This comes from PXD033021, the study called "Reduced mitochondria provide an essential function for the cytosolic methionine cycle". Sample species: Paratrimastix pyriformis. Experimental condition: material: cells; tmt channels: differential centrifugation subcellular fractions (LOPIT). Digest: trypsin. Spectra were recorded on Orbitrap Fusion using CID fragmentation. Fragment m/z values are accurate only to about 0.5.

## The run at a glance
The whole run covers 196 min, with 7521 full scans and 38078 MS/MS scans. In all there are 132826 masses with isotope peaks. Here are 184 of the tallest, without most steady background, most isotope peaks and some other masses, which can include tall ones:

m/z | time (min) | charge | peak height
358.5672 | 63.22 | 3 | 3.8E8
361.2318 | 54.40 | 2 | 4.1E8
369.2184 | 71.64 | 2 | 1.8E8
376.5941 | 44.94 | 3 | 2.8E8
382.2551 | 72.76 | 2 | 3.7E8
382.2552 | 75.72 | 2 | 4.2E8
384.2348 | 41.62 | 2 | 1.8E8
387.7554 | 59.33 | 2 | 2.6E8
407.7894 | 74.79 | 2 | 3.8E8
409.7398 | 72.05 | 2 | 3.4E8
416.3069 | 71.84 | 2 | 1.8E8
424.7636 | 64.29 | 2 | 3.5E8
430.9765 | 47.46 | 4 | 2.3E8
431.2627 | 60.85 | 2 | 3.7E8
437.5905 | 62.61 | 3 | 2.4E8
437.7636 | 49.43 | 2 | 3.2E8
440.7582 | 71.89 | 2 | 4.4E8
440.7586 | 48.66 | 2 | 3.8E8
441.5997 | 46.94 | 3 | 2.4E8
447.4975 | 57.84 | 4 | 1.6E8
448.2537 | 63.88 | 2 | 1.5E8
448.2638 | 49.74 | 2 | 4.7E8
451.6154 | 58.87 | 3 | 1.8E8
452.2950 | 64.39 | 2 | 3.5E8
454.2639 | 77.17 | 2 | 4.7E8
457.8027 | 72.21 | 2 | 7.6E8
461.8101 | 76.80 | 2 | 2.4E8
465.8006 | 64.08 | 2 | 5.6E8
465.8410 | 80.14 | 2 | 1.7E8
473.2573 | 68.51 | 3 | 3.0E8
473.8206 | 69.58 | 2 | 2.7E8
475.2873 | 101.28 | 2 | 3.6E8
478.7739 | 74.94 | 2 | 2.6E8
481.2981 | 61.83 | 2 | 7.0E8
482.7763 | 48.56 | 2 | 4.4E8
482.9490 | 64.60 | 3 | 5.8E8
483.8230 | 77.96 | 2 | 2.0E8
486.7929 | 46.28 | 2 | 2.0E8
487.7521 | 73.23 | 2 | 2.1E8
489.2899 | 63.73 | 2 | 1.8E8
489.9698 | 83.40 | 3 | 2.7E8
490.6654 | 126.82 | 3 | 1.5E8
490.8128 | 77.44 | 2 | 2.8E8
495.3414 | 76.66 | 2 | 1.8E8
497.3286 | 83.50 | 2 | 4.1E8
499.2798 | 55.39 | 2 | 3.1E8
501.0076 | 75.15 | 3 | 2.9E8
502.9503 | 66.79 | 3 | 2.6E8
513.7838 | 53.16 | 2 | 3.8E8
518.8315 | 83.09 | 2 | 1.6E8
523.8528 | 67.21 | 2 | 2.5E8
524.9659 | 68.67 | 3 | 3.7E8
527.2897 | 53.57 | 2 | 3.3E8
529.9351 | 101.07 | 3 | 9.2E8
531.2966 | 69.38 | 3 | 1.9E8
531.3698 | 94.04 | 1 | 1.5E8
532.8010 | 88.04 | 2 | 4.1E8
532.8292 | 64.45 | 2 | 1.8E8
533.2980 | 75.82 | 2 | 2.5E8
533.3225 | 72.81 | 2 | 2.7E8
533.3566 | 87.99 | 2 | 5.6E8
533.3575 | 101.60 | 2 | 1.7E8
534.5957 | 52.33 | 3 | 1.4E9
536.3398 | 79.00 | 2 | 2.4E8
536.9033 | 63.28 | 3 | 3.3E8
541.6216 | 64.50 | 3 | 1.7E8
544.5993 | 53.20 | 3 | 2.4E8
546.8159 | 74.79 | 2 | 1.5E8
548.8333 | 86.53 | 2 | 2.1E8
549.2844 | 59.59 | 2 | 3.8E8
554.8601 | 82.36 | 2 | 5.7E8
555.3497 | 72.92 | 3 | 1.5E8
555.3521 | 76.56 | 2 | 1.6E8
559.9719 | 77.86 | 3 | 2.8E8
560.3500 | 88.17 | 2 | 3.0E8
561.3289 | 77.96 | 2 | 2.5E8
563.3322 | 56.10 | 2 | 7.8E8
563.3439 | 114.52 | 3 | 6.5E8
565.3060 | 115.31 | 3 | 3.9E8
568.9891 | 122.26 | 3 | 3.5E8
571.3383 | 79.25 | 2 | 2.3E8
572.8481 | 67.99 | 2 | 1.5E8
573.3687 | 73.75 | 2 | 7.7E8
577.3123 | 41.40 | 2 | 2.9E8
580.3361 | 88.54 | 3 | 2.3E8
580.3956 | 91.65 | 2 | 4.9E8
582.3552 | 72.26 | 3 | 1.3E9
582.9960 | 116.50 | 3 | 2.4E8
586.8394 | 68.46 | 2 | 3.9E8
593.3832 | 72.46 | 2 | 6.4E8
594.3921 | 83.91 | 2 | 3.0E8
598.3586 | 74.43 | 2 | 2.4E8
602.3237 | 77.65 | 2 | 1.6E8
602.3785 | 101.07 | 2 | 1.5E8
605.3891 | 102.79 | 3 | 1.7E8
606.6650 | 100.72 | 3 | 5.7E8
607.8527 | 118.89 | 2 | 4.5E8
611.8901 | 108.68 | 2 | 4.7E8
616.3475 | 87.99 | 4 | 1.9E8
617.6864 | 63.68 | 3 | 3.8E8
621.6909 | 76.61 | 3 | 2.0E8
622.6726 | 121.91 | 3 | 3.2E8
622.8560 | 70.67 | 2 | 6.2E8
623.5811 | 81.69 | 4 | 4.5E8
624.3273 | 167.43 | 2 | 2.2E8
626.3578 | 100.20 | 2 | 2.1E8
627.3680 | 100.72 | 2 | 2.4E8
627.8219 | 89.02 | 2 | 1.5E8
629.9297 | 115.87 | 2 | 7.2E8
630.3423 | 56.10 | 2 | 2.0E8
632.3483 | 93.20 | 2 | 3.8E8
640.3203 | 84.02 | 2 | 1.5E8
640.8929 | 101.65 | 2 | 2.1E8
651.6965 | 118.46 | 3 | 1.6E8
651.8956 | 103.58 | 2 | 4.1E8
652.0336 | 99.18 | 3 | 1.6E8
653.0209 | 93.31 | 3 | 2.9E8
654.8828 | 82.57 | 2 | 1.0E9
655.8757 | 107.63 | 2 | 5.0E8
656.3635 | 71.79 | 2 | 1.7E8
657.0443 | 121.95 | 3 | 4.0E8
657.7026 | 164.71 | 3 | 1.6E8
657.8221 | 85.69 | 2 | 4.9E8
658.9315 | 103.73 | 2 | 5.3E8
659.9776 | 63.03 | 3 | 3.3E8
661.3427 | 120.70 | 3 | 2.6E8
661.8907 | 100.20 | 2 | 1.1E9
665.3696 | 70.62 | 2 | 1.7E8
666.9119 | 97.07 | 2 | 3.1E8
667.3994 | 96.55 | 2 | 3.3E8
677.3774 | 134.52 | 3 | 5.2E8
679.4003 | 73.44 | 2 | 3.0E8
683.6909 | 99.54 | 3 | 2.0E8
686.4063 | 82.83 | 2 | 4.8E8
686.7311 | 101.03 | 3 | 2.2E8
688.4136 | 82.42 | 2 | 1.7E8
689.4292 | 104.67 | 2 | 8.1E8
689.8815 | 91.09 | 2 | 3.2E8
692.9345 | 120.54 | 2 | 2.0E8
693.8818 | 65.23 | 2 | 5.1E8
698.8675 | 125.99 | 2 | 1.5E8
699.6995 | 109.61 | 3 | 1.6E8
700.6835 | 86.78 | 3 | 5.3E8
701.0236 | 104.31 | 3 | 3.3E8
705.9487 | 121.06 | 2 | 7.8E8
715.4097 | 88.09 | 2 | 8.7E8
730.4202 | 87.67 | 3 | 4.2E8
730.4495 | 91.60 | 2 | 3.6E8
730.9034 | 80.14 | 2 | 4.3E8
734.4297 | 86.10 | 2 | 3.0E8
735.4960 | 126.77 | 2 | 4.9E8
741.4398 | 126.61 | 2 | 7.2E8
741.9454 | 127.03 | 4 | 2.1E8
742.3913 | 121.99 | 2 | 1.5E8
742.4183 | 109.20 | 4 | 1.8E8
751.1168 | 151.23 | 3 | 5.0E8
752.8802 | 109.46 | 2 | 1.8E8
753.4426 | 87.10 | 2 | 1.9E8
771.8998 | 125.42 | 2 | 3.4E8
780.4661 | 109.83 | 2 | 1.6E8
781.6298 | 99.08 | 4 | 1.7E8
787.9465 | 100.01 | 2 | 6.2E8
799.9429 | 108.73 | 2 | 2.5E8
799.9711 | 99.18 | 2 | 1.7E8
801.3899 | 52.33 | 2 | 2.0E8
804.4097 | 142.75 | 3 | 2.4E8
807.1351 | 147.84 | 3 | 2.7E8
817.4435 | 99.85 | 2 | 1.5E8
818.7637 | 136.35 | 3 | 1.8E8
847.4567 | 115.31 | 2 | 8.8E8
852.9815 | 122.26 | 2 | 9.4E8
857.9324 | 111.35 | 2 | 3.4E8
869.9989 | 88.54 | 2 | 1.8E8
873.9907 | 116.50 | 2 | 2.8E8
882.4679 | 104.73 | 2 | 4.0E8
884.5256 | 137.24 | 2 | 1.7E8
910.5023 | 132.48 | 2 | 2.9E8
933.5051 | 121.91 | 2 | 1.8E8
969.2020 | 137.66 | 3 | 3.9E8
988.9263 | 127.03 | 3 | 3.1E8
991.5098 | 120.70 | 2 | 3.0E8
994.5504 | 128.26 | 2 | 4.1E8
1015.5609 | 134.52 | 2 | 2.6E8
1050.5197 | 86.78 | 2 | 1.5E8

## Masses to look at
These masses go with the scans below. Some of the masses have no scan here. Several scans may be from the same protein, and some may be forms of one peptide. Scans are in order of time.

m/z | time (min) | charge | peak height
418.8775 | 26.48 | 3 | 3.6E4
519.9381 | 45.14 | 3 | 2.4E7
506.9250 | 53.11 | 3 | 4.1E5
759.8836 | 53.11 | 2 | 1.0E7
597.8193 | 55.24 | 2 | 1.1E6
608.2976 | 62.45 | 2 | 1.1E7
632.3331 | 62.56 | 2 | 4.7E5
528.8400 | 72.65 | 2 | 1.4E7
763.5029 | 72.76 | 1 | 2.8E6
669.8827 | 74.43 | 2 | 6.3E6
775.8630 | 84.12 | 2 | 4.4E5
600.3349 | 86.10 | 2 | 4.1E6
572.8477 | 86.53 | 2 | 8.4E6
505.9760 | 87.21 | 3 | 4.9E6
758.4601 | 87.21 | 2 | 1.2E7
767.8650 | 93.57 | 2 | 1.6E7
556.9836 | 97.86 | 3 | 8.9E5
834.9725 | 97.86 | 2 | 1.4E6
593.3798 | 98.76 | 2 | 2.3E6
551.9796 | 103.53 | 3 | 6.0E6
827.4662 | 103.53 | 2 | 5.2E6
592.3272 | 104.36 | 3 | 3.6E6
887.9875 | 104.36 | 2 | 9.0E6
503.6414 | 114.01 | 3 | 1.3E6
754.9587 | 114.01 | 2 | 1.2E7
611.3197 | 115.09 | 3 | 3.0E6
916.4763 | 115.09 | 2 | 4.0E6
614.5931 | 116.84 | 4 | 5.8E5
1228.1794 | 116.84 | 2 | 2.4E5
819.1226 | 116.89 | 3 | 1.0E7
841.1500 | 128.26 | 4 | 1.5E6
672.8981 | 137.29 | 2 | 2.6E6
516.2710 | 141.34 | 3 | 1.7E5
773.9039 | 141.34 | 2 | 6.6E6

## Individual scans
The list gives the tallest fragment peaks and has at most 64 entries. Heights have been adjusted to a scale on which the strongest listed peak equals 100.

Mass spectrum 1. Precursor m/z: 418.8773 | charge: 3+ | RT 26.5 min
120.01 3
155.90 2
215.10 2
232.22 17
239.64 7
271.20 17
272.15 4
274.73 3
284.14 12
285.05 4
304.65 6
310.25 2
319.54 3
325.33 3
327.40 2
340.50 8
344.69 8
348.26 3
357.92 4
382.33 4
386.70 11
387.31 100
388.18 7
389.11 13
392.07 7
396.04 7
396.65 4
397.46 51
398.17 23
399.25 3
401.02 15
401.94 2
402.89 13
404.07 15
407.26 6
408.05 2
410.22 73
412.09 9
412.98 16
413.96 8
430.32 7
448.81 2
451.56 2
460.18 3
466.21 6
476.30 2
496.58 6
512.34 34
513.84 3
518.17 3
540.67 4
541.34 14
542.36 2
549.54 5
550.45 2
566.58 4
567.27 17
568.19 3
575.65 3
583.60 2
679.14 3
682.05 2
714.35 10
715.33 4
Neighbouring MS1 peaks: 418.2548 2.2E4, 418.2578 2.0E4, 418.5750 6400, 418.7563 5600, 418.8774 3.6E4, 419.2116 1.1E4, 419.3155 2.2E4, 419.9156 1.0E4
Peak annotations: 232.22 (y2+); 404.07 (y4+); 541.34 (y5+); 271.20 (y5++); 344.69 (y6++); 430.32 (b2+); 567.27 (b3+); 284.14 (b3++); 714.35 (b4+); 512.34 (b7++); 120.01 (imm. F); 542.36 (y5+ isotope); 568.19 (b3+ isotope); 715.33 (b4+ isotope)
Shortlist:
1. [+229.1629]-AEHFHGDGR 80%
Source protein: Anaphase-promoting complex subunit 4-like WD40 domain-containing protein (PAPYR_5289, A0ABQ8UMT0), if the peptide is right

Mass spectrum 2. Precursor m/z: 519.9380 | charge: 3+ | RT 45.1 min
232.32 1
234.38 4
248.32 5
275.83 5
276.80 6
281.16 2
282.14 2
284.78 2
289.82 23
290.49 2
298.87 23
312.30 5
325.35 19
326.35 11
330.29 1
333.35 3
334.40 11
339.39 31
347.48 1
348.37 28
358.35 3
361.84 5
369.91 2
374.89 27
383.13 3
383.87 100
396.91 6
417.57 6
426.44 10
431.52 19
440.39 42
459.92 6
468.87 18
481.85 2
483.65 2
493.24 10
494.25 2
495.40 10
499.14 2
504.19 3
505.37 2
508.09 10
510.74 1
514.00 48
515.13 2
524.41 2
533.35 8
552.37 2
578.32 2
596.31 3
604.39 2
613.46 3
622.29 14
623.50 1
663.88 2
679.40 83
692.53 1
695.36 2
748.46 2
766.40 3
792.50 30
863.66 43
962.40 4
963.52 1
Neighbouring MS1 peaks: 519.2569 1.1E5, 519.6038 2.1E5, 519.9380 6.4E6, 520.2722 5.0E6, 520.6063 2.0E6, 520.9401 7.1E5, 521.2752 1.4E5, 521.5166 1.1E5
Peak annotations: no ion series assigned
Shortlist: unidentified

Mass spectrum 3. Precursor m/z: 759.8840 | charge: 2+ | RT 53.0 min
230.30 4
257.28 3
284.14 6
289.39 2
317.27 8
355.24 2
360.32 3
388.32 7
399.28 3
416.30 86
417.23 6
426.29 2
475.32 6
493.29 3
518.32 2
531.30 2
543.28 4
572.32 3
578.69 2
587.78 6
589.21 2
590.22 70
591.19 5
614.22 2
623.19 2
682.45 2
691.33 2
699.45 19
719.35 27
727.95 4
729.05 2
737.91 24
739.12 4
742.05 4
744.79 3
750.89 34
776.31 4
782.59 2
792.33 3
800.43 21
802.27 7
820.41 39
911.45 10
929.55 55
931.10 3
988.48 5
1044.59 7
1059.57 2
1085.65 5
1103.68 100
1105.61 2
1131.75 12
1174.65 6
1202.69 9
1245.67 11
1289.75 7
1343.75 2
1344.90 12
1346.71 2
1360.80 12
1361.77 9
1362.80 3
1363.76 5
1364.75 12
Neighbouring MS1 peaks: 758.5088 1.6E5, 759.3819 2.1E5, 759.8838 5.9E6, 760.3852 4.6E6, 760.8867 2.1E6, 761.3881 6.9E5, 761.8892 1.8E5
Peak annotations: 416.30 (y4+); 531.30 (y5+); 699.45 (y7+); 800.43 (y8+); 929.55 (y9+); 1044.59 (y10+); 1131.75 (y11+); 1202.69 (y12+); 317.27 (b1+); 388.32 (b2+); 475.32 (b3+); 590.22 (b4+); 719.35 (b5+); 820.41 (b6+); 988.48 (b8+); 1103.68 (b9+); 1174.65 (b10+); 1245.67 (b11+); 1344.90 (b12+); 257.28 (y2-NH3+); 399.28 (y4-NH3+); 682.45 (y7-NH3+); 911.45 (y9-H2O+); 572.32 (b4-H2O+); 1085.65 (b9-H2O+); 360.32 (a2+); 750.89 (parent-H2O++); 417.23 (y4+ isotope); 591.19 (b4+ isotope)
Shortlist:
1. [+229.1629]-SASDETPADAAVR 99%
Source protein: Cation-chloride cotransporter (PAPYR_3333, A0ABQ8US18)

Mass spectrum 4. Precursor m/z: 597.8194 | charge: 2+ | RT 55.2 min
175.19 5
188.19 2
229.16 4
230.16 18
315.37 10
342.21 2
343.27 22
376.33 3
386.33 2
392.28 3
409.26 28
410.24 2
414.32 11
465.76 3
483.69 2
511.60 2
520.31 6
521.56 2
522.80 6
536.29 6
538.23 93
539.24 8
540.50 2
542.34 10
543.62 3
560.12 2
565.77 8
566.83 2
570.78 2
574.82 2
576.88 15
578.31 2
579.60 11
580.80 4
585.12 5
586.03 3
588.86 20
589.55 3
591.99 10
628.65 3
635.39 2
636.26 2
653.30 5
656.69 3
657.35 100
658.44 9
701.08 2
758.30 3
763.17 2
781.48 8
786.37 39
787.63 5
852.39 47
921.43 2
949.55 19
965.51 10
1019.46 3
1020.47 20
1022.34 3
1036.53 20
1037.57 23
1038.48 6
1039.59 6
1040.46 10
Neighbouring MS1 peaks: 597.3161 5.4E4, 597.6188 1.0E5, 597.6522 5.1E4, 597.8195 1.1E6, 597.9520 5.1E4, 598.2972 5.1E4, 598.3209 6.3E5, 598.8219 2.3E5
Peak annotations: 175.19 (y1+); 409.26 (y3+); 538.23 (y4+); 653.30 (y5+); 781.48 (y6+); 852.39 (y7+); 343.27 (b1+); 414.32 (b2+); 542.34 (b3+); 657.35 (b4+); 786.37 (b5+); 949.55 (b6+); 1020.47 (b7+); 229.16 (y2-NH3+); 392.28 (y3-NH3+); 520.31 (y4-H2O+); 635.39 (y5-H2O+); 315.37 (a1+); 386.33 (a2+); 588.86 (parent-H2O++); 410.24 (y3+ isotope); 539.24 (y4+ isotope); 658.44 (b4+ isotope)
Shortlist:
1. [+229.1629]-IAQDEYAR 99%
Source protein: NAD-dependent epimerase/dehydratase (PAPYR_5548, A0ABQ8UK29)

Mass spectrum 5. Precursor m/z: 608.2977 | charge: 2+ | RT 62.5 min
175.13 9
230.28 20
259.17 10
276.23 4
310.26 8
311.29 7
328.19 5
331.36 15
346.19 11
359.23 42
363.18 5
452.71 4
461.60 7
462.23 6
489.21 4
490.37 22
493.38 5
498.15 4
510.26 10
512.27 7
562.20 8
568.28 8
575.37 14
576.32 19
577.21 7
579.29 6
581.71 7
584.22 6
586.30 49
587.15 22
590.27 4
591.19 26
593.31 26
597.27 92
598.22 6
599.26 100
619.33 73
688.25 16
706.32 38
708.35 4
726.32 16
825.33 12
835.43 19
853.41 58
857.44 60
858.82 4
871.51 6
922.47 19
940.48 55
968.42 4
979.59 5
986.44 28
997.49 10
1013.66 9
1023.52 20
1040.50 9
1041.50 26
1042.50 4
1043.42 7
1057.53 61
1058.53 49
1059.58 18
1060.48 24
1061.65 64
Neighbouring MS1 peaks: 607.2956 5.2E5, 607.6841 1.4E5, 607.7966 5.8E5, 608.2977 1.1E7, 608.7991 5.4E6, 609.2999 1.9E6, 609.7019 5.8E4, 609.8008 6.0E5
Peak annotations: 175.13 (y1+); 276.23 (y2+); 363.18 (y3+); 510.26 (y4+); 597.27 (y5+); 726.32 (y6+); 857.44 (y7+); 359.23 (b1+); 490.37 (b2+); 619.33 (b3+); 706.32 (b4+); 853.41 (b5+); 940.48 (b6+); 1041.50 (b7+); 259.17 (y2-NH3+); 346.19 (y3-NH3+); 493.38 (y4-NH3+); 579.29 (y5-H2O+); 708.35 (y6-H2O+); 688.25 (b4-H2O+); 835.43 (b5-H2O+); 922.47 (b6-H2O+); 1023.52 (b7-H2O+); 331.36 (a1+); 462.23 (a2+); 591.19 (a3+); 599.26 (parent-H2O++); 598.22 (y5+ isotope); 1042.50 (b7+ isotope)
Shortlist:
1. [+229.1629]-EMESFSTR 99%
Source protein: Cation-chloride cotransporter (PAPYR_3333, A0ABQ8US18)

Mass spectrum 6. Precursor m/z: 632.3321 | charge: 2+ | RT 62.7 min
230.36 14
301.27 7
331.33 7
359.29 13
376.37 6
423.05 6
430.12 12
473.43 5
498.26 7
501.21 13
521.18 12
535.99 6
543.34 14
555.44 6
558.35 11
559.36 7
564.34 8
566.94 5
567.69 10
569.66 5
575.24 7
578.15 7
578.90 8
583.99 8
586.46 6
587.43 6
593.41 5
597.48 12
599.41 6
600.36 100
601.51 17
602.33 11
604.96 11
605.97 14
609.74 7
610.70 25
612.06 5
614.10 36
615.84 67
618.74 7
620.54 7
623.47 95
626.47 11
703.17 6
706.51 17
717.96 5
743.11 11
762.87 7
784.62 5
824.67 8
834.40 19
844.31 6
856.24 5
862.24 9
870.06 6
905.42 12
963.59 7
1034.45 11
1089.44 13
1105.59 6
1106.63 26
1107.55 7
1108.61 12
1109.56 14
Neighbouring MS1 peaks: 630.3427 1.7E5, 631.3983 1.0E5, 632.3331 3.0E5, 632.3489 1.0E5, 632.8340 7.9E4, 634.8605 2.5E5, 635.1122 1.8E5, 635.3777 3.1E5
Peak annotations: 521.18 (y4+); 834.40 (y7+); 430.12 (b2+); 501.21 (b3+); 614.10 (b4+); 844.31 (b6+); 1089.44 (b8+); 623.47 (parent-H2O++)
Shortlist:
1. [+229.1629]-AEAIETNMR 90%
Source protein: glutamate dehydrogenase [NAD(P)(+)] (PAPYR_5105, A0ABQ8UKU7)

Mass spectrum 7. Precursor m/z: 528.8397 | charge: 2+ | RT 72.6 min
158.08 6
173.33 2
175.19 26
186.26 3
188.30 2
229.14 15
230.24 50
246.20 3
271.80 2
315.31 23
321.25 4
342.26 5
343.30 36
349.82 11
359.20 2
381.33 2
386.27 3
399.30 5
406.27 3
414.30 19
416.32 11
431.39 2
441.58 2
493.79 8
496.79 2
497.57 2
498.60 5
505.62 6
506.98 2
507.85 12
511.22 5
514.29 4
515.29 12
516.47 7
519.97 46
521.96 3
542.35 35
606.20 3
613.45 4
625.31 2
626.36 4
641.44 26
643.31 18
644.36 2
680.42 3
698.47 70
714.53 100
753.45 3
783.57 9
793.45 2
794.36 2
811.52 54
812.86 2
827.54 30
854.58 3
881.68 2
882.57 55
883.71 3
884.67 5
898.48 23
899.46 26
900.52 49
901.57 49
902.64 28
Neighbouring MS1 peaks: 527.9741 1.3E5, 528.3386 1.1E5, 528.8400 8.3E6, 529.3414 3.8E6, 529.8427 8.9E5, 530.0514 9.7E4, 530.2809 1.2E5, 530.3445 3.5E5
Peak annotations: 175.19 (y1+); 246.20 (y2+); 359.20 (y3+); 416.32 (y4+); 515.29 (y5+); 643.31 (y6+); 714.53 (y7+); 343.30 (b1+); 414.30 (b2+); 542.35 (b3+); 641.44 (b4+); 698.47 (b5+); 811.52 (b6+); 882.57 (b7+); 158.08 (y1-NH3+); 229.14 (y2-NH3+); 342.26 (y3-NH3+); 399.30 (y4-NH3+); 626.36 (y6-NH3+); 680.42 (b5-H2O+); 793.45 (b6-H2O+); 315.31 (a1+); 386.27 (a2+); 514.29 (a3+); 613.45 (a4+); 783.57 (a6+); 854.58 (a7+); 519.97 (parent-H2O++); 644.36 (y6+ isotope); 883.71 (b7+ isotope)
Shortlist:
1. [+229.1629]-IAQVGIAR 99%
Source protein: GMP phosphodiesterase delta subunit domain-containing protein (PAPYR_3883, A0ABQ8UPE2)

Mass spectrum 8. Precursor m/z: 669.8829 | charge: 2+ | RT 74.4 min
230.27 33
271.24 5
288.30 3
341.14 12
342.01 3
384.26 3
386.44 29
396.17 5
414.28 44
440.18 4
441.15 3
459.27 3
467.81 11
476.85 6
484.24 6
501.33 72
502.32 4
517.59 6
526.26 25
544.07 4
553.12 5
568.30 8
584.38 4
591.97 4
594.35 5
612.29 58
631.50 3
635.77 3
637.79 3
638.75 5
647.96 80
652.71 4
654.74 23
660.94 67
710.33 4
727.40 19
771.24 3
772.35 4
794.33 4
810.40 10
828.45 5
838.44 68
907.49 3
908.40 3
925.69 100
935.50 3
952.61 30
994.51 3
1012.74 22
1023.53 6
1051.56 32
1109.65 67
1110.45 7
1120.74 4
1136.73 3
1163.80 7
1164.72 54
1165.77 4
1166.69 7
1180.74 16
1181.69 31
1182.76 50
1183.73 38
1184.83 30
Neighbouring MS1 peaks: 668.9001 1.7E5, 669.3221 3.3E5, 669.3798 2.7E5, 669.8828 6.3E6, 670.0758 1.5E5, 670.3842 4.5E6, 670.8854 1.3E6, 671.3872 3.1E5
Peak annotations: 288.30 (y2+); 501.33 (y4+); 727.40 (y6+); 828.45 (y7+); 925.69 (y8+); 1012.74 (y9+); 414.28 (b2+); 612.29 (b4+); 838.44 (b6+); 952.61 (b7+); 1051.56 (b8+); 1164.72 (b9+); 271.24 (y2-NH3+); 484.24 (y4-NH3+); 710.33 (y6-NH3+); 907.49 (y8-H2O+); 994.51 (y9-H2O+); 396.17 (b2-H2O+); 594.35 (b4-H2O+); 935.50 (b7-NH3+); 386.44 (a2+); 584.38 (a4+); 1136.73 (a9+); 810.40 (y7-H2O+ or a6+); 660.94 (parent-H2O++); 502.32 (y4+ isotope); 1165.77 (b9+ isotope)
Shortlist:
1. [+229.1629]-PSPTPENVLR 99%
Source protein: GMP phosphodiesterase delta subunit domain-containing protein (PAPYR_3883, A0ABQ8UPE2)

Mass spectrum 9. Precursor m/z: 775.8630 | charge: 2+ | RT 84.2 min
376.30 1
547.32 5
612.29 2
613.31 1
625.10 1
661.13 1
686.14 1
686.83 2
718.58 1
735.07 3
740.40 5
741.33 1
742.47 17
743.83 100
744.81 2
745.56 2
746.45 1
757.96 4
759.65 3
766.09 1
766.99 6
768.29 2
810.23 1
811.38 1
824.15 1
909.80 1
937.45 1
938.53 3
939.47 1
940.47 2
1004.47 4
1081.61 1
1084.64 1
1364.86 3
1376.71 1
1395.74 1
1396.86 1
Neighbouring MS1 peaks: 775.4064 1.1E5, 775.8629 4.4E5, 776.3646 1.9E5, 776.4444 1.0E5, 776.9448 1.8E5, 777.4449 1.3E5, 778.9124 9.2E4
Peak annotations: 1004.47 (y7+); 547.32 (b3+); 766.99 (parent-H2O++)
Shortlist:
1. [+229.1629]-AMDNYIM[+15.9949]YER 90%
Source protein: FHA domain-interacting nucleolar phosphoprotein (PAPYR_1339, A0ABQ8UUE3)

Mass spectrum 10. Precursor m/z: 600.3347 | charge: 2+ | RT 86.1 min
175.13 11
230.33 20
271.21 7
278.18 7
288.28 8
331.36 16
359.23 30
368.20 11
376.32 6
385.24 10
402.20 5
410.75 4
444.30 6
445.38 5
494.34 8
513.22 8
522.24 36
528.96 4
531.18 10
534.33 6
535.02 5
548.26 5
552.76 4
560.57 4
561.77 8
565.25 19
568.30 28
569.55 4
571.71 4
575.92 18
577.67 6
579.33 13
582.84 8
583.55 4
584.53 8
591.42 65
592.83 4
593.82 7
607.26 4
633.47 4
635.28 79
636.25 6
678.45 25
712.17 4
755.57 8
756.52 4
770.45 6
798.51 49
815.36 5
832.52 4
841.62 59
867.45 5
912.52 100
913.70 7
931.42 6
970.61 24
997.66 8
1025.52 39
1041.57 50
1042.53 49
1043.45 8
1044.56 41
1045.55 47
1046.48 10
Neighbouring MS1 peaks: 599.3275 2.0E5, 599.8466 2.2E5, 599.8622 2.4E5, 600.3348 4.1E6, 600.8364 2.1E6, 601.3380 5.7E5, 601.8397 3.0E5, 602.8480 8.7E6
Peak annotations: 175.13 (y1+); 288.28 (y2+); 402.20 (y3+); 565.25 (y4+); 678.45 (y5+); 841.62 (y6+); 359.23 (b1+); 522.24 (b2+); 635.28 (b3+); 798.51 (b4+); 912.52 (b5+); 1025.52 (b6+); 271.21 (y2-NH3+); 385.24 (y3-NH3+); 548.26 (y4-NH3+); 494.34 (a2+); 770.45 (a4+); 591.42 (parent-H2O++); 636.25 (b3+ isotope); 913.70 (b5+ isotope)
Shortlist:
1. [+229.1629]-EYLYNLR 99%
Source protein: Cation-chloride cotransporter (PAPYR_3333, A0ABQ8US18)

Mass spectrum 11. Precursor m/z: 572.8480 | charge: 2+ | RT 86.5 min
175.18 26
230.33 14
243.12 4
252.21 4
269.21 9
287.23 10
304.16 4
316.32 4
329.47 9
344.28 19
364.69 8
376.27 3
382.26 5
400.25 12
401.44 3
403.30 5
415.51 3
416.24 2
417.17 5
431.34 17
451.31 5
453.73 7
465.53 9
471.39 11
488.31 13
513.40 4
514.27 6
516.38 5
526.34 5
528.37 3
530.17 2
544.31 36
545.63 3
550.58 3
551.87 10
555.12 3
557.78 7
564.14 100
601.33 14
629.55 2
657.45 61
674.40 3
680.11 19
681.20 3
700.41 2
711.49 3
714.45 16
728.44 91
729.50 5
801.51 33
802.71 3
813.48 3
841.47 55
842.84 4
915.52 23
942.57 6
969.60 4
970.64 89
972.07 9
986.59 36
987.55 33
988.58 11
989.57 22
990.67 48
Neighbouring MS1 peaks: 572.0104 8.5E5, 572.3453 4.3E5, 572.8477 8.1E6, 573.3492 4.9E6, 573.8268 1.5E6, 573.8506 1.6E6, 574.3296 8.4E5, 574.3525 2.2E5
Peak annotations: 175.18 (y1+); 304.16 (y2+); 417.17 (y3+); 488.31 (y4+); 601.33 (y5+); 714.45 (y6+); 801.51 (y7+); 344.28 (b1+); 431.34 (b2+); 544.31 (b3+); 657.45 (b4+); 728.44 (b5+); 841.47 (b6+); 970.64 (b7+); 287.23 (y2-NH3+); 400.25 (y3-NH3+); 526.34 (b3-H2O+); 711.49 (b5-NH3+); 316.32 (a1+); 403.30 (a2+); 516.38 (a3+); 942.57 (a7+); 564.14 (parent-H2O++); 729.50 (b5+ isotope)
Shortlist:
1. [+229.1629]-NSLLALER 99%
Source protein: Cation-chloride cotransporter (PAPYR_3333, A0ABQ8US18)

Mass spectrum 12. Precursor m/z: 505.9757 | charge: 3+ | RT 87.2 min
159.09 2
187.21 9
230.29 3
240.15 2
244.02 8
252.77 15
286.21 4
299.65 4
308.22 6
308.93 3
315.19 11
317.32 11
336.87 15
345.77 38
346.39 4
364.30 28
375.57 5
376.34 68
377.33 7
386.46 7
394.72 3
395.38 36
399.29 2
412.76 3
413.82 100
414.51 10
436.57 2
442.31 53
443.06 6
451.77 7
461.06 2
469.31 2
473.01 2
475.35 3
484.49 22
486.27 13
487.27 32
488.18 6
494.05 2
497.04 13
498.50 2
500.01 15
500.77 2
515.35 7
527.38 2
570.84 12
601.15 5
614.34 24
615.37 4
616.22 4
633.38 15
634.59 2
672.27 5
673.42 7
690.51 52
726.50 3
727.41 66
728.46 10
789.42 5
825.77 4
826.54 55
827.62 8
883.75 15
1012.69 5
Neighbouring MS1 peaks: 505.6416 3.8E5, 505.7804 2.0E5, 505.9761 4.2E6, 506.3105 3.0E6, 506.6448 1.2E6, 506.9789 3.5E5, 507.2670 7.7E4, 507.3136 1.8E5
Peak annotations: 376.34 (y1+); 252.77 (y2++); 633.38 (y3+); 317.32 (y3++); 690.51 (y4+); 345.77 (y4++); 789.42 (y5+); 395.38 (y5++); 451.77 (y6++); 515.35 (b3+); 614.34 (b4+); 727.41 (b5+); 364.30 (b5++); 826.54 (b6+); 413.82 (b6++); 442.31 (b7++); 1012.69 (b8+); 486.27 (y2-H2O+); 673.42 (y4-NH3+); 487.27 (a3+); 500.01 (parent-H2O+++); 377.33 (y1+ isotope); 728.46 (b5+ isotope); 827.62 (b6+ isotope)
Shortlist:
1. [+229.1629]-EGVVLVGEQK[+229.1629] 99%
Source protein: Proteasome subunit alpha type (PAPYR_10613, A0ABQ8UAK2)

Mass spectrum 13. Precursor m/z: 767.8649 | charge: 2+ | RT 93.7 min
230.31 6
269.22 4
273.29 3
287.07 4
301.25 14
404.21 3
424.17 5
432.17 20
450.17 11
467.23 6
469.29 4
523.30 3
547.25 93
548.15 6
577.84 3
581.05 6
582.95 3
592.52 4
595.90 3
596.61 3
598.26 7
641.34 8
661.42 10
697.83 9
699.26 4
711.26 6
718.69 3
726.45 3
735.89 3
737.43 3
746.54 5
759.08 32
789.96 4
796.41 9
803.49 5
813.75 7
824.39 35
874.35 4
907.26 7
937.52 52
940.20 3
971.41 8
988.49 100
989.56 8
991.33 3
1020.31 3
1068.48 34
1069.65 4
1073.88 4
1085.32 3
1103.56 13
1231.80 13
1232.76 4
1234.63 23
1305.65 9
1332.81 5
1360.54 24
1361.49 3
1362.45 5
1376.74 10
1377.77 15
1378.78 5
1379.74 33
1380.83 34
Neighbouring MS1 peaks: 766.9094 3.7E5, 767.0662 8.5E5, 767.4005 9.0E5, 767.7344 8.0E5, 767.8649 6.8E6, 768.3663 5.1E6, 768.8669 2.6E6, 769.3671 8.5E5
Peak annotations: 467.23 (y3+); 598.26 (y4+); 711.26 (y5+); 874.35 (y6+); 988.49 (y7+); 1103.56 (y8+); 1234.63 (y9+); 301.25 (b1+); 432.17 (b2+); 547.25 (b3+); 661.42 (b4+); 824.39 (b5+); 937.52 (b6+); 1068.48 (b7+); 1231.80 (b8+); 1360.54 (b9+); 287.07 (y2-NH3+); 450.17 (y3-NH3+); 971.41 (y7-NH3+); 273.29 (a1+); 404.21 (a2+); 796.41 (a5+); 759.08 (parent-H2O++); 548.15 (b3+ isotope); 989.56 (y7+ isotope); 1069.65 (b7+ isotope); 1232.76 (b8+ isotope); 1361.49 (b9+ isotope)
Shortlist:
1. [+229.1629]-AMDNYIMYER 99%
Source protein: FHA domain-interacting nucleolar phosphoprotein (PAPYR_1339, A0ABQ8UUE3)

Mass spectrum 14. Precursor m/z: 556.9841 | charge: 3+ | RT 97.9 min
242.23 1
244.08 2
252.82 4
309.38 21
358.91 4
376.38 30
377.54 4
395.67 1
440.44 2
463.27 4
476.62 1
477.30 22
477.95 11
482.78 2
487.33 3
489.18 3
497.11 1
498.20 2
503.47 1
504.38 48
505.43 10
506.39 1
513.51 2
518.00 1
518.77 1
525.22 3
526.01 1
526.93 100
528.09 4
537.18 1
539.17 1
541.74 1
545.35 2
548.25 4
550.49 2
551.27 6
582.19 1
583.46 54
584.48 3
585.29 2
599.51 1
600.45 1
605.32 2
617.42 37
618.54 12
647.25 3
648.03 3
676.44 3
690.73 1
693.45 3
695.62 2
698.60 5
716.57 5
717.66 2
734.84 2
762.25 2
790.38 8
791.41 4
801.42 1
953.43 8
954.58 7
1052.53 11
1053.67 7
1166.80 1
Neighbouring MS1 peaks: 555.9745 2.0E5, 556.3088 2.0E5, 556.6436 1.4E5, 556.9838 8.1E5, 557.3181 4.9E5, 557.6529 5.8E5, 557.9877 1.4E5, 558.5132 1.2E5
Peak annotations: 376.38 (y1+); 504.38 (y2+); 252.82 (y2++); 617.42 (y3+); 309.38 (y3++); 716.57 (y4+); 358.91 (y4++); 676.44 (b4+); 790.38 (b5+); 953.43 (b6+); 477.30 (b6++); 1052.53 (b7+); 526.93 (b7++); 583.46 (b8++); 647.25 (b9++); 487.33 (y2-NH3+); 377.54 (y1+ isotope); 505.43 (y2+ isotope); 618.54 (y3+ isotope); 717.66 (y4+ isotope); 791.41 (b5+ isotope); 1053.67 (b7+ isotope)
Shortlist:
1. [+229.1629]-DPYANYVIQK[+229.1629] 99%
Source protein: Pumilio 12 (PAPYR_2913, A0ABQ8UND5)

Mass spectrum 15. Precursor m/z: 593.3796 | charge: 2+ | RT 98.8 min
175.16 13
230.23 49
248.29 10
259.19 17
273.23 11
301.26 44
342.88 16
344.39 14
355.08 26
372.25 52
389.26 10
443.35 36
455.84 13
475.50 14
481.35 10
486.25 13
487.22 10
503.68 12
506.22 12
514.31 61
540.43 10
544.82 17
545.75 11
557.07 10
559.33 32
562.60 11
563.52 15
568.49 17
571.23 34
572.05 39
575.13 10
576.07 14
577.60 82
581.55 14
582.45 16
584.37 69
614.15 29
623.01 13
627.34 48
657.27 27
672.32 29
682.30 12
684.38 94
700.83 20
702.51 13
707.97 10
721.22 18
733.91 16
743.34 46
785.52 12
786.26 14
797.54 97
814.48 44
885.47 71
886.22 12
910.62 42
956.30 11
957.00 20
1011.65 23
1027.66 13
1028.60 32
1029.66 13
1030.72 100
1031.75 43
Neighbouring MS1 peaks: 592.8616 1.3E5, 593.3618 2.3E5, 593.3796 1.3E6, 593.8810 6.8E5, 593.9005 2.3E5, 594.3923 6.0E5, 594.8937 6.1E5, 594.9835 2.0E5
Peak annotations: 175.16 (y1+); 389.26 (y3+); 559.33 (y5+); 672.32 (y6+); 743.34 (y7+); 814.48 (y8+); 885.47 (y9+); 301.26 (b1+); 372.25 (b2+); 514.31 (b4+); 627.34 (b5+); 684.38 (b6+); 797.54 (b7+); 910.62 (b8+); 1011.65 (b9+); 273.23 (a1+); 486.25 (a4+); 443.35 (b3+ or y9++); 584.37 (parent-H2O++)
Shortlist:
1. [+229.1629]-AAAAIGILTR 99%
Source protein: Proteasome subunit alpha type (PAPYR_10613, A0ABQ8UAK2)

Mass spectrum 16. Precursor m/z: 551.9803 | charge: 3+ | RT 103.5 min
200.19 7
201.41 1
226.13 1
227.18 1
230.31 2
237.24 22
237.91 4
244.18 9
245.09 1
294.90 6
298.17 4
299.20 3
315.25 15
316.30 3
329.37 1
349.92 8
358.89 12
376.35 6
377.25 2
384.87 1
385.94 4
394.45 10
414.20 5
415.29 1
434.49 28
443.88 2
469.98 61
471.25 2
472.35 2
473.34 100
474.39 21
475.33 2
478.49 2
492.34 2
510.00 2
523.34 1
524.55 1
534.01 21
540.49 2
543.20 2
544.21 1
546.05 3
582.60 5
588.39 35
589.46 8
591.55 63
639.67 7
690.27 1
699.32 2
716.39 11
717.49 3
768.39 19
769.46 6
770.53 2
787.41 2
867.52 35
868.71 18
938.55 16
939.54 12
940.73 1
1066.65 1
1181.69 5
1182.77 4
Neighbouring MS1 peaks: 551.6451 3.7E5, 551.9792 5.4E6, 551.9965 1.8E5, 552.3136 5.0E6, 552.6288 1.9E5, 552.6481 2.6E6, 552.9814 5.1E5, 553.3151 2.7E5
Peak annotations: 376.35 (y1+); 473.34 (y2+); 237.24 (y2++); 588.39 (y3+); 294.90 (y3++); 716.39 (y4+); 358.89 (y4++); 394.45 (y5++); 443.88 (y6++); 492.34 (b2+); 768.39 (b4+); 867.52 (b5+); 434.49 (b5++); 938.55 (b6+); 469.98 (b6++); 1066.65 (b7+); 534.01 (b7++); 1181.69 (b8+); 591.55 (b8++); 546.05 (parent-H2O+++); 377.25 (y1+ isotope); 474.39 (y2+ isotope); 589.46 (y3+ isotope); 717.49 (y4+ isotope); 868.71 (b5+ isotope); 939.54 (b6+ isotope); 1182.77 (b8+ isotope)
Shortlist:
1. [+229.1629]-VYFEVAQDPK[+229.1629] 99%
Source protein: GMP phosphodiesterase delta subunit domain-containing protein (PAPYR_3883, A0ABQ8UPE2)

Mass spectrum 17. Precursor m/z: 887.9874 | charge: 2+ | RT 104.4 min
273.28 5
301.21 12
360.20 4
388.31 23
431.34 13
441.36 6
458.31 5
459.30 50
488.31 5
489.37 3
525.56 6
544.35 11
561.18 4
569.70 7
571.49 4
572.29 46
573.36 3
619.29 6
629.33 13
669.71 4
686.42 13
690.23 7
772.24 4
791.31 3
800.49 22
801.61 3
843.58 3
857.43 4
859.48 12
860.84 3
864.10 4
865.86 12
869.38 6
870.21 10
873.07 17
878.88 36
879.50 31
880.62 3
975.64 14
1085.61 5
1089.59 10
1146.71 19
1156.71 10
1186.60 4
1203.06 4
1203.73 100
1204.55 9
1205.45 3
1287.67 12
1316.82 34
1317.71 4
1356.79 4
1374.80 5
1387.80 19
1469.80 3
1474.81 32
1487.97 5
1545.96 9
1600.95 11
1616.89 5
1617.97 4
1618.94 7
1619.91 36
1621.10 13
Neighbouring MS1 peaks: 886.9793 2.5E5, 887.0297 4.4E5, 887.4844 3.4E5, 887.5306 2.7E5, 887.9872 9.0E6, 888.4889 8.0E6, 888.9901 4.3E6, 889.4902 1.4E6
Peak annotations: 619.29 (y5+); 975.64 (y9+); 1089.59 (y10+); 1146.71 (y11+); 1203.73 (y12+); 1316.82 (y13+); 1387.80 (y14+); 1474.81 (y15+); 301.21 (b1+); 388.31 (b2+); 459.30 (b3+); 572.29 (b4+); 629.33 (b5+); 686.42 (b6+); 800.49 (b7+); 1085.61 (b10+); 1156.71 (b11+); 1287.67 (b12+); 1374.80 (b13+); 1487.97 (b14+); 1600.95 (b15+); 1186.60 (y12-NH3+); 441.36 (b3-H2O+); 869.38 (b8-H2O+); 1356.79 (b13-H2O+); 1469.80 (b14-H2O+); 273.28 (a1+); 360.20 (a2+); 431.34 (a3+); 544.35 (a4+); 859.48 (a8+); 878.88 (parent-H2O++); 573.36 (b4+ isotope); 801.61 (b7+ isotope); 1204.55 (y12+ isotope); 1317.71 (y13+ isotope)
Shortlist:
1. [+229.1629]-ASAIGGNSPTAMSLLR 99%
Source protein: Proteasome subunit alpha type (PAPYR_10613, A0ABQ8UAK2)

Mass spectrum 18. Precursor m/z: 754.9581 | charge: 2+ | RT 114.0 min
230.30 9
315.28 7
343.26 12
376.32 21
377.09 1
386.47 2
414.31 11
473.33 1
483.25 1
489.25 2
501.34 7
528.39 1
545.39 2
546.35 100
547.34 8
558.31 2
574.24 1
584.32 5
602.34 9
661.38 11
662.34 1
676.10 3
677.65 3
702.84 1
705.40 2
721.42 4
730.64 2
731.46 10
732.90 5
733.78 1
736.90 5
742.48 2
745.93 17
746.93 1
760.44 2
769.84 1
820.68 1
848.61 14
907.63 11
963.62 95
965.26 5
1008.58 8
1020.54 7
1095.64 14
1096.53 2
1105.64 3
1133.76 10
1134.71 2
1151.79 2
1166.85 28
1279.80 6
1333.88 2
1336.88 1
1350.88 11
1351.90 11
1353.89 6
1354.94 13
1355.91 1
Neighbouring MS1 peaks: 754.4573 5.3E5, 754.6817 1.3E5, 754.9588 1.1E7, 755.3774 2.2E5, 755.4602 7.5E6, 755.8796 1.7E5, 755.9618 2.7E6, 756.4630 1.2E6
Peak annotations: 376.32 (y1+); 489.25 (y2+); 546.35 (y3+); 661.38 (y4+); 760.44 (y5+); 907.63 (y6+); 1008.58 (y7+); 1095.64 (y8+); 1166.85 (y9+); 343.26 (b1+); 414.31 (b2+); 501.34 (b3+); 602.34 (b4+); 848.61 (b6+); 963.62 (b7+); 1020.54 (b8+); 1133.76 (b9+); 742.48 (y5-H2O+); 731.46 (b5-H2O+); 315.28 (a1+); 473.33 (a3+); 721.42 (a5+); 1105.64 (a9+); 745.93 (parent-H2O++); 547.34 (y3+ isotope); 662.34 (y4+ isotope); 1096.53 (y8+ isotope); 1134.71 (b9+ isotope)
Shortlist:
1. [+229.1629]-IASTFVDGIK[+229.1629] 99%
Source protein: Cation-chloride cotransporter (PAPYR_3333, A0ABQ8US18)

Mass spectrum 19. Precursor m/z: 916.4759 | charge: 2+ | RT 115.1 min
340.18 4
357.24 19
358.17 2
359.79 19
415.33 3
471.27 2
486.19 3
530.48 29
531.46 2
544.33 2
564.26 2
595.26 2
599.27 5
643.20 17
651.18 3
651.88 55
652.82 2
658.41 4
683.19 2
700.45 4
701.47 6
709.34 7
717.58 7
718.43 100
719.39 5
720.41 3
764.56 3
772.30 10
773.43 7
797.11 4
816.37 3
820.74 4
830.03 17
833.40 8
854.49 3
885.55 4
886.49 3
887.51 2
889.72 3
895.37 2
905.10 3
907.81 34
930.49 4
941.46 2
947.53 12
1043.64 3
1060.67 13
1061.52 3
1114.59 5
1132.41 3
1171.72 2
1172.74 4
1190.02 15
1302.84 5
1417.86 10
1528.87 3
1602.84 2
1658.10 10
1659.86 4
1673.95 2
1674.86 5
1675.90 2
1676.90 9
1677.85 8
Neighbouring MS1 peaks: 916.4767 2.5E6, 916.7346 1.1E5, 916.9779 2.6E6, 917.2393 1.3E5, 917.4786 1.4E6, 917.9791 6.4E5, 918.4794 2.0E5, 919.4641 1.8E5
Peak annotations: 718.43 (y4+); 833.40 (y5+); 947.53 (y6+); 1060.67 (y7+); 1190.02 (y8+); 1302.84 (y9+); 651.88 (y9++); 1417.86 (y10+); 830.03 (y12++); 415.33 (b3+); 530.48 (b4+); 772.30 (b6+); 885.55 (b7+); 1114.59 (b9+); 1658.10 (b12+); 701.47 (y4-NH3+); 930.49 (y6-NH3+); 1043.64 (y7-NH3+); 1172.74 (y8-NH3+); 643.20 (b5+ or y9-H2O++); 907.81 (parent-H2O++); 531.46 (b4+ isotope); 719.39 (y4+ isotope); 886.49 (b7+ isotope); 1061.52 (y7+ isotope)
Shortlist:
1. [+42.0106]-MLQDLELNDGK[+229.1629]ER 99%
Source protein: FHA domain-interacting nucleolar phosphoprotein (PAPYR_1339, A0ABQ8UUE3)

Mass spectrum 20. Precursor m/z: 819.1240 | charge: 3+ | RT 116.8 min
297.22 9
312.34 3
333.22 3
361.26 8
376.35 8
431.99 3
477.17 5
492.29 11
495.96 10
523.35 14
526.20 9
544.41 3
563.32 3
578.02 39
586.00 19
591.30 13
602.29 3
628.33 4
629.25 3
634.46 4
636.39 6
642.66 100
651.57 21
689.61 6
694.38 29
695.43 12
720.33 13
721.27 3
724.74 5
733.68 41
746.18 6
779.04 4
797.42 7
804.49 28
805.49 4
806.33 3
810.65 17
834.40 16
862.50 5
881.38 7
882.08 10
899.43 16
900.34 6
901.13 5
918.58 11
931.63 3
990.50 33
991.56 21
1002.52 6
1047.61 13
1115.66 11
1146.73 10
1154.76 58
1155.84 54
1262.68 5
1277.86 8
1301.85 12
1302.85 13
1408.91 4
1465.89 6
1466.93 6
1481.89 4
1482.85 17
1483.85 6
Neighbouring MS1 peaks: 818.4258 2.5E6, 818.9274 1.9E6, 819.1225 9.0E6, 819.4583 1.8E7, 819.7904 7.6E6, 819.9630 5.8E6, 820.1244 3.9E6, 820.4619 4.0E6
Peak annotations: 602.29 (y5+); 899.43 (y8+); 1154.76 (y11+); 578.02 (y11++); 634.46 (y12++); 1465.89 (y14+); 733.68 (y14++); 797.42 (y15++); 526.20 (b4+); 694.38 (b6+); 862.50 (b8+); 990.50 (b9+); 495.96 (b9++); 1301.85 (b12+); 651.57 (b12++); 779.04 (b15++); 586.00 (b11-H2O++); 918.58 (b18-H2O++); 834.40 (a8+); 695.43 (b6+ isotope); 900.34 (y8+ isotope); 991.56 (b9+ isotope); 1155.84 (y11+ isotope); 1466.93 (y14+ isotope)
Shortlist:
1. [+229.1629]-GAPAPAPAQPTIPSAPSLADLQR 90%
Source protein: Cation-chloride cotransporter (PAPYR_3333, A0ABQ8US18)

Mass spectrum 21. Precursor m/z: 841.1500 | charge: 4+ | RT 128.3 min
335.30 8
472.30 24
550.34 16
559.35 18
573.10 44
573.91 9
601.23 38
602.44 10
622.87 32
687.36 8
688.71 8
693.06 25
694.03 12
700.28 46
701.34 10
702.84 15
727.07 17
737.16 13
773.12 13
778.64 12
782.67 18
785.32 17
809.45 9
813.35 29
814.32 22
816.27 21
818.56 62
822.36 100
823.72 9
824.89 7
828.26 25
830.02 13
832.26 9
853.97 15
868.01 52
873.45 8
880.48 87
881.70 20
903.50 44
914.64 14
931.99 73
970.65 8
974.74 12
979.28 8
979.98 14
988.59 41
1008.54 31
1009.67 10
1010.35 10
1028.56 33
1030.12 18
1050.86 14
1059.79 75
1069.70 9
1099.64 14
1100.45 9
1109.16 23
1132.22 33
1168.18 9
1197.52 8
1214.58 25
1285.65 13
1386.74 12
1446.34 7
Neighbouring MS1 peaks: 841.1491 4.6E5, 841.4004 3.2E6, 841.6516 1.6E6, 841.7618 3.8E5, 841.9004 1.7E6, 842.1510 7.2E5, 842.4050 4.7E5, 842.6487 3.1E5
Peak annotations: 335.30 (y2+); 472.30 (y3+); 601.23 (y4+); 700.28 (y5+); 813.35 (y6+); 1028.56 (y8+); 1099.64 (y9+); 550.34 (y9++); 1214.58 (y10+); 1285.65 (y11+); 1386.74 (y12+); 1059.79 (y19++); 1109.16 (y20++); 828.26 (y22+++); 880.48 (b5+); 1008.54 (b6+); 622.87 (b8++); 702.84 (b9++); 818.56 (b11++); 868.01 (b12++); 903.50 (b13++); 931.99 (b14++); 988.59 (b15++); 1132.22 (b18++); 1197.52 (y10-NH3+); 970.65 (y18-H2O++); 1030.12 (b16-H2O++); 701.34 (y5+ isotope); 1009.67 (b6+ isotope); 1100.45 (y9+ isotope)
Shortlist:
1. [+229.1629]-MYQIDQHVC[+57.0215]C[+57.0215]AVAGITADANTLVEHC[+57.0215]R 99%
Source protein: Proteasome subunit alpha type (PAPYR_10613, A0ABQ8UAK2)

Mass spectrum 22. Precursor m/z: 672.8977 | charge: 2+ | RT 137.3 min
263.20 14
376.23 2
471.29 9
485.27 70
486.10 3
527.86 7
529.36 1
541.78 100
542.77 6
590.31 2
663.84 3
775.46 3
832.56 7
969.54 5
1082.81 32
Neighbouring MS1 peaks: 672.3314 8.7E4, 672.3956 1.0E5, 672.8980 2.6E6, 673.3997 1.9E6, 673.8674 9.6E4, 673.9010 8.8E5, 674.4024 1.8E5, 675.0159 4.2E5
Peak annotations: 263.20 (y2+); 376.23 (y3+); 529.36 (b3+); 775.46 (b5+); 832.56 (b6+); 969.54 (b7+); 485.27 (b7++); 1082.81 (b8+); 541.78 (b8++); 590.31 (b9++); 663.84 (parent-H2O++)
Shortlist:
1. [+229.1629]-SVIFVGHIPF 99%
Source protein: FHA domain-interacting nucleolar phosphoprotein (PAPYR_1339, A0ABQ8UUE3)

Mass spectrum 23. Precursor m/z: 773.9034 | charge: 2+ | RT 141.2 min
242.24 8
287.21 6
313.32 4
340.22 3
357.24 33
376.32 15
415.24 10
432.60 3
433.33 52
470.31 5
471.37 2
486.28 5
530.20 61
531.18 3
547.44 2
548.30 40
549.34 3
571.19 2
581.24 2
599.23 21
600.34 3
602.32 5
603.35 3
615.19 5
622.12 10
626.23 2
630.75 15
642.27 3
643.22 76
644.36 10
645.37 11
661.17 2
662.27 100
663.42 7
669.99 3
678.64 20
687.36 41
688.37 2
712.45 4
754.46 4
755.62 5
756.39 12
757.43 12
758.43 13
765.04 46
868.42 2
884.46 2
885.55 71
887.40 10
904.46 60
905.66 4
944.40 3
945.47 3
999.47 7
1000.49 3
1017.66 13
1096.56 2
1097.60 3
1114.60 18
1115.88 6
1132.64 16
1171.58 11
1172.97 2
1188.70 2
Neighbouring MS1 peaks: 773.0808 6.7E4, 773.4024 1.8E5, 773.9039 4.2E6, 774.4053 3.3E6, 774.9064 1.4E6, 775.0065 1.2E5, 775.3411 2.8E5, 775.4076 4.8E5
Against scan 19, the neutral mass is about 285.14 Da lighter. Recurring here: that scan's b3+, b4+, b7+ and b9+. Moved by the same mass: that scan's y4+ to 433.33 (y2+ here), y5+ to 548.30 (y3+ here), y6+ to 662.27 (y4+ here), y8+ to 904.46 (y6+ here), y9+ to 1017.66 (y7+ here).
Peak annotations: 376.32 (y1+); 433.33 (y2+); 548.30 (y3+); 662.27 (y4+); 904.46 (y6+); 1017.66 (y7+); 1132.64 (y8+); 630.75 (y9++); 687.36 (y10++); 287.21 (b2+); 415.24 (b3+); 530.20 (b4+); 643.22 (b5+); 885.55 (b7+); 999.47 (b8+); 1114.60 (b9+); 1171.58 (b10+); 645.37 (y4-NH3+); 758.43 (y5-NH3+); 887.40 (y6-NH3+); 622.12 (y9-H2O++); 678.64 (y10-H2O++); 626.23 (b5-NH3+); 754.46 (b6-H2O+); 868.42 (b7-NH3+); 1096.56 (b9-H2O+); 1097.60 (b9-NH3+); 765.04 (parent-H2O++); 531.18 (b4+ isotope); 549.34 (y3+ isotope); 644.36 (b5+ isotope); 663.42 (y4+ isotope)
Shortlist:
1. [+42.0106]-MLQDLELNDGK[+229.1629] 99%
Source protein: FHA domain-interacting nucleolar phosphoprotein (PAPYR_1339, A0ABQ8UUE3)

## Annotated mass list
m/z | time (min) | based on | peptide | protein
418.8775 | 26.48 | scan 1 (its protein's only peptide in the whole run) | [+229.1629]-AEHFHGDGR (uncertain) | Anaphase-promoting complex subunit 4-like WD40 domain-containing protein (A0ABQ8UMT0), if the peptide is right (rests on one peptide)
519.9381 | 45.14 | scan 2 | unlabelled | -
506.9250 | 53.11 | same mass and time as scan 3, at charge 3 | [+229.1629]-SASDETPADAAVR | Cation-chloride cotransporter (A0ABQ8US18)
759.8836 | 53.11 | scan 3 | [+229.1629]-SASDETPADAAVR | Cation-chloride cotransporter (A0ABQ8US18)
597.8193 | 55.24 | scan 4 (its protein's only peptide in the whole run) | [+229.1629]-IAQDEYAR | NAD-dependent epimerase/dehydratase (A0ABQ8UK29) (rests on one peptide)
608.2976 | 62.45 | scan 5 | [+229.1629]-EMESFSTR | Cation-chloride cotransporter (A0ABQ8US18)
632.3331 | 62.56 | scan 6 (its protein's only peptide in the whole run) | [+229.1629]-AEAIETNMR | glutamate dehydrogenase [NAD(P)(+)] (A0ABQ8UKU7) (rests on one peptide)
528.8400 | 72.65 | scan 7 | [+229.1629]-IAQVGIAR | GMP phosphodiesterase delta subunit domain-containing protein (A0ABQ8UPE2)
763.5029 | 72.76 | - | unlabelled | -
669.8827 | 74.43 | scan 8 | [+229.1629]-PSPTPENVLR | GMP phosphodiesterase delta subunit domain-containing protein (A0ABQ8UPE2)
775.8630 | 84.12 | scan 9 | [+229.1629]-AMDNYIM[+15.9949]YER | FHA domain-interacting nucleolar phosphoprotein (A0ABQ8UUE3)
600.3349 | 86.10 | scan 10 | [+229.1629]-EYLYNLR | Cation-chloride cotransporter (A0ABQ8US18)
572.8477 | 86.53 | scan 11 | [+229.1629]-NSLLALER | Cation-chloride cotransporter (A0ABQ8US18)
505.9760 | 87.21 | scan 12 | [+229.1629]-EGVVLVGEQK[+229.1629] | Proteasome subunit alpha type (A0ABQ8UAK2)
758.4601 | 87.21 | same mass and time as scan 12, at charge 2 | [+229.1629]-EGVVLVGEQK[+229.1629] | Proteasome subunit alpha type (A0ABQ8UAK2)
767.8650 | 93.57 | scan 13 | [+229.1629]-AMDNYIMYER | FHA domain-interacting nucleolar phosphoprotein (A0ABQ8UUE3)
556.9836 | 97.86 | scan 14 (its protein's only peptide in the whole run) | [+229.1629]-DPYANYVIQK[+229.1629] | Pumilio 12 (A0ABQ8UND5) (rests on one peptide)
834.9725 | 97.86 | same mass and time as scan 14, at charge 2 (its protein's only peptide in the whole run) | [+229.1629]-DPYANYVIQK[+229.1629] | Pumilio 12 (A0ABQ8UND5) (rests on one peptide)
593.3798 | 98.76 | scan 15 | [+229.1629]-AAAAIGILTR | Proteasome subunit alpha type (A0ABQ8UAK2)
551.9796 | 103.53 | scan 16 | [+229.1629]-VYFEVAQDPK[+229.1629] | GMP phosphodiesterase delta subunit domain-containing protein (A0ABQ8UPE2)
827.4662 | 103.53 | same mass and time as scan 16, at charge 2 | [+229.1629]-VYFEVAQDPK[+229.1629] | GMP phosphodiesterase delta subunit domain-containing protein (A0ABQ8UPE2)
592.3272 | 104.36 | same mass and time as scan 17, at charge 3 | [+229.1629]-ASAIGGNSPTAMSLLR | Proteasome subunit alpha type (A0ABQ8UAK2)
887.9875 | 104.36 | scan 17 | [+229.1629]-ASAIGGNSPTAMSLLR | Proteasome subunit alpha type (A0ABQ8UAK2)
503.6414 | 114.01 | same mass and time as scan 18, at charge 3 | [+229.1629]-IASTFVDGIK[+229.1629] | Cation-chloride cotransporter (A0ABQ8US18)
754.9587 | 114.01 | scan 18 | [+229.1629]-IASTFVDGIK[+229.1629] | Cation-chloride cotransporter (A0ABQ8US18)
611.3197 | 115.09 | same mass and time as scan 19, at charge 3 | [+42.0106]-MLQDLELNDGK[+229.1629]ER | FHA domain-interacting nucleolar phosphoprotein (A0ABQ8UUE3)
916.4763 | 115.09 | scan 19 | [+42.0106]-MLQDLELNDGK[+229.1629]ER | FHA domain-interacting nucleolar phosphoprotein (A0ABQ8UUE3)
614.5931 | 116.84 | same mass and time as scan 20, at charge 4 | [+229.1629]-GAPAPAPAQPTIPSAPSLADLQR | Cation-chloride cotransporter (A0ABQ8US18)
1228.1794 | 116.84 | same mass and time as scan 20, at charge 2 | [+229.1629]-GAPAPAPAQPTIPSAPSLADLQR | Cation-chloride cotransporter (A0ABQ8US18)
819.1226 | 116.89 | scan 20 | [+229.1629]-GAPAPAPAQPTIPSAPSLADLQR | Cation-chloride cotransporter (A0ABQ8US18)
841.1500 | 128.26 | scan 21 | [+229.1629]-MYQIDQHVC[+57.0215]C[+57.0215]AVAGITADANTLVEHC[+57.0215]R | Proteasome subunit alpha type (A0ABQ8UAK2)
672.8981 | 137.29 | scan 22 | [+229.1629]-SVIFVGHIPF | FHA domain-interacting nucleolar phosphoprotein (A0ABQ8UUE3)
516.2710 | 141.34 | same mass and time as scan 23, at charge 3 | [+42.0106]-MLQDLELNDGK[+229.1629] | FHA domain-interacting nucleolar phosphoprotein (A0ABQ8UUE3)
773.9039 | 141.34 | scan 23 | [+42.0106]-MLQDLELNDGK[+229.1629] | FHA domain-interacting nucleolar phosphoprotein (A0ABQ8UUE3)

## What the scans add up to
- Scans 3, 5, 10, 11, 18 and 20: 6 peptides of Cation-chloride cotransporter (PAPYR_3333, A0ABQ8US18). These scans cover residues 477-484, 742-751, 854-860, 895-902, 961-983 and 1110-1122 of its 1192 residues.
- Scans 7, 8 and 16: 3 peptides of GMP phosphodiesterase delta subunit domain-containing protein (PAPYR_3883, A0ABQ8UPE2). These scans cover residues 35-44 and 78-95 of its 211 residues.
- Scans 9, 13, 19, 22 and 23: 4 peptides of FHA domain-interacting nucleolar phosphoprotein (PAPYR_1339, A0ABQ8UUE3). These scans cover residues 1-13, 62-71 and 122-131 of its 260 residues.
- Scans 12, 15, 17 and 21: 4 peptides of Proteasome subunit alpha type (PAPYR_10613, A0ABQ8UAK2). These scans cover residues 31-50, 64-90 and 160-175 of its 223 residues.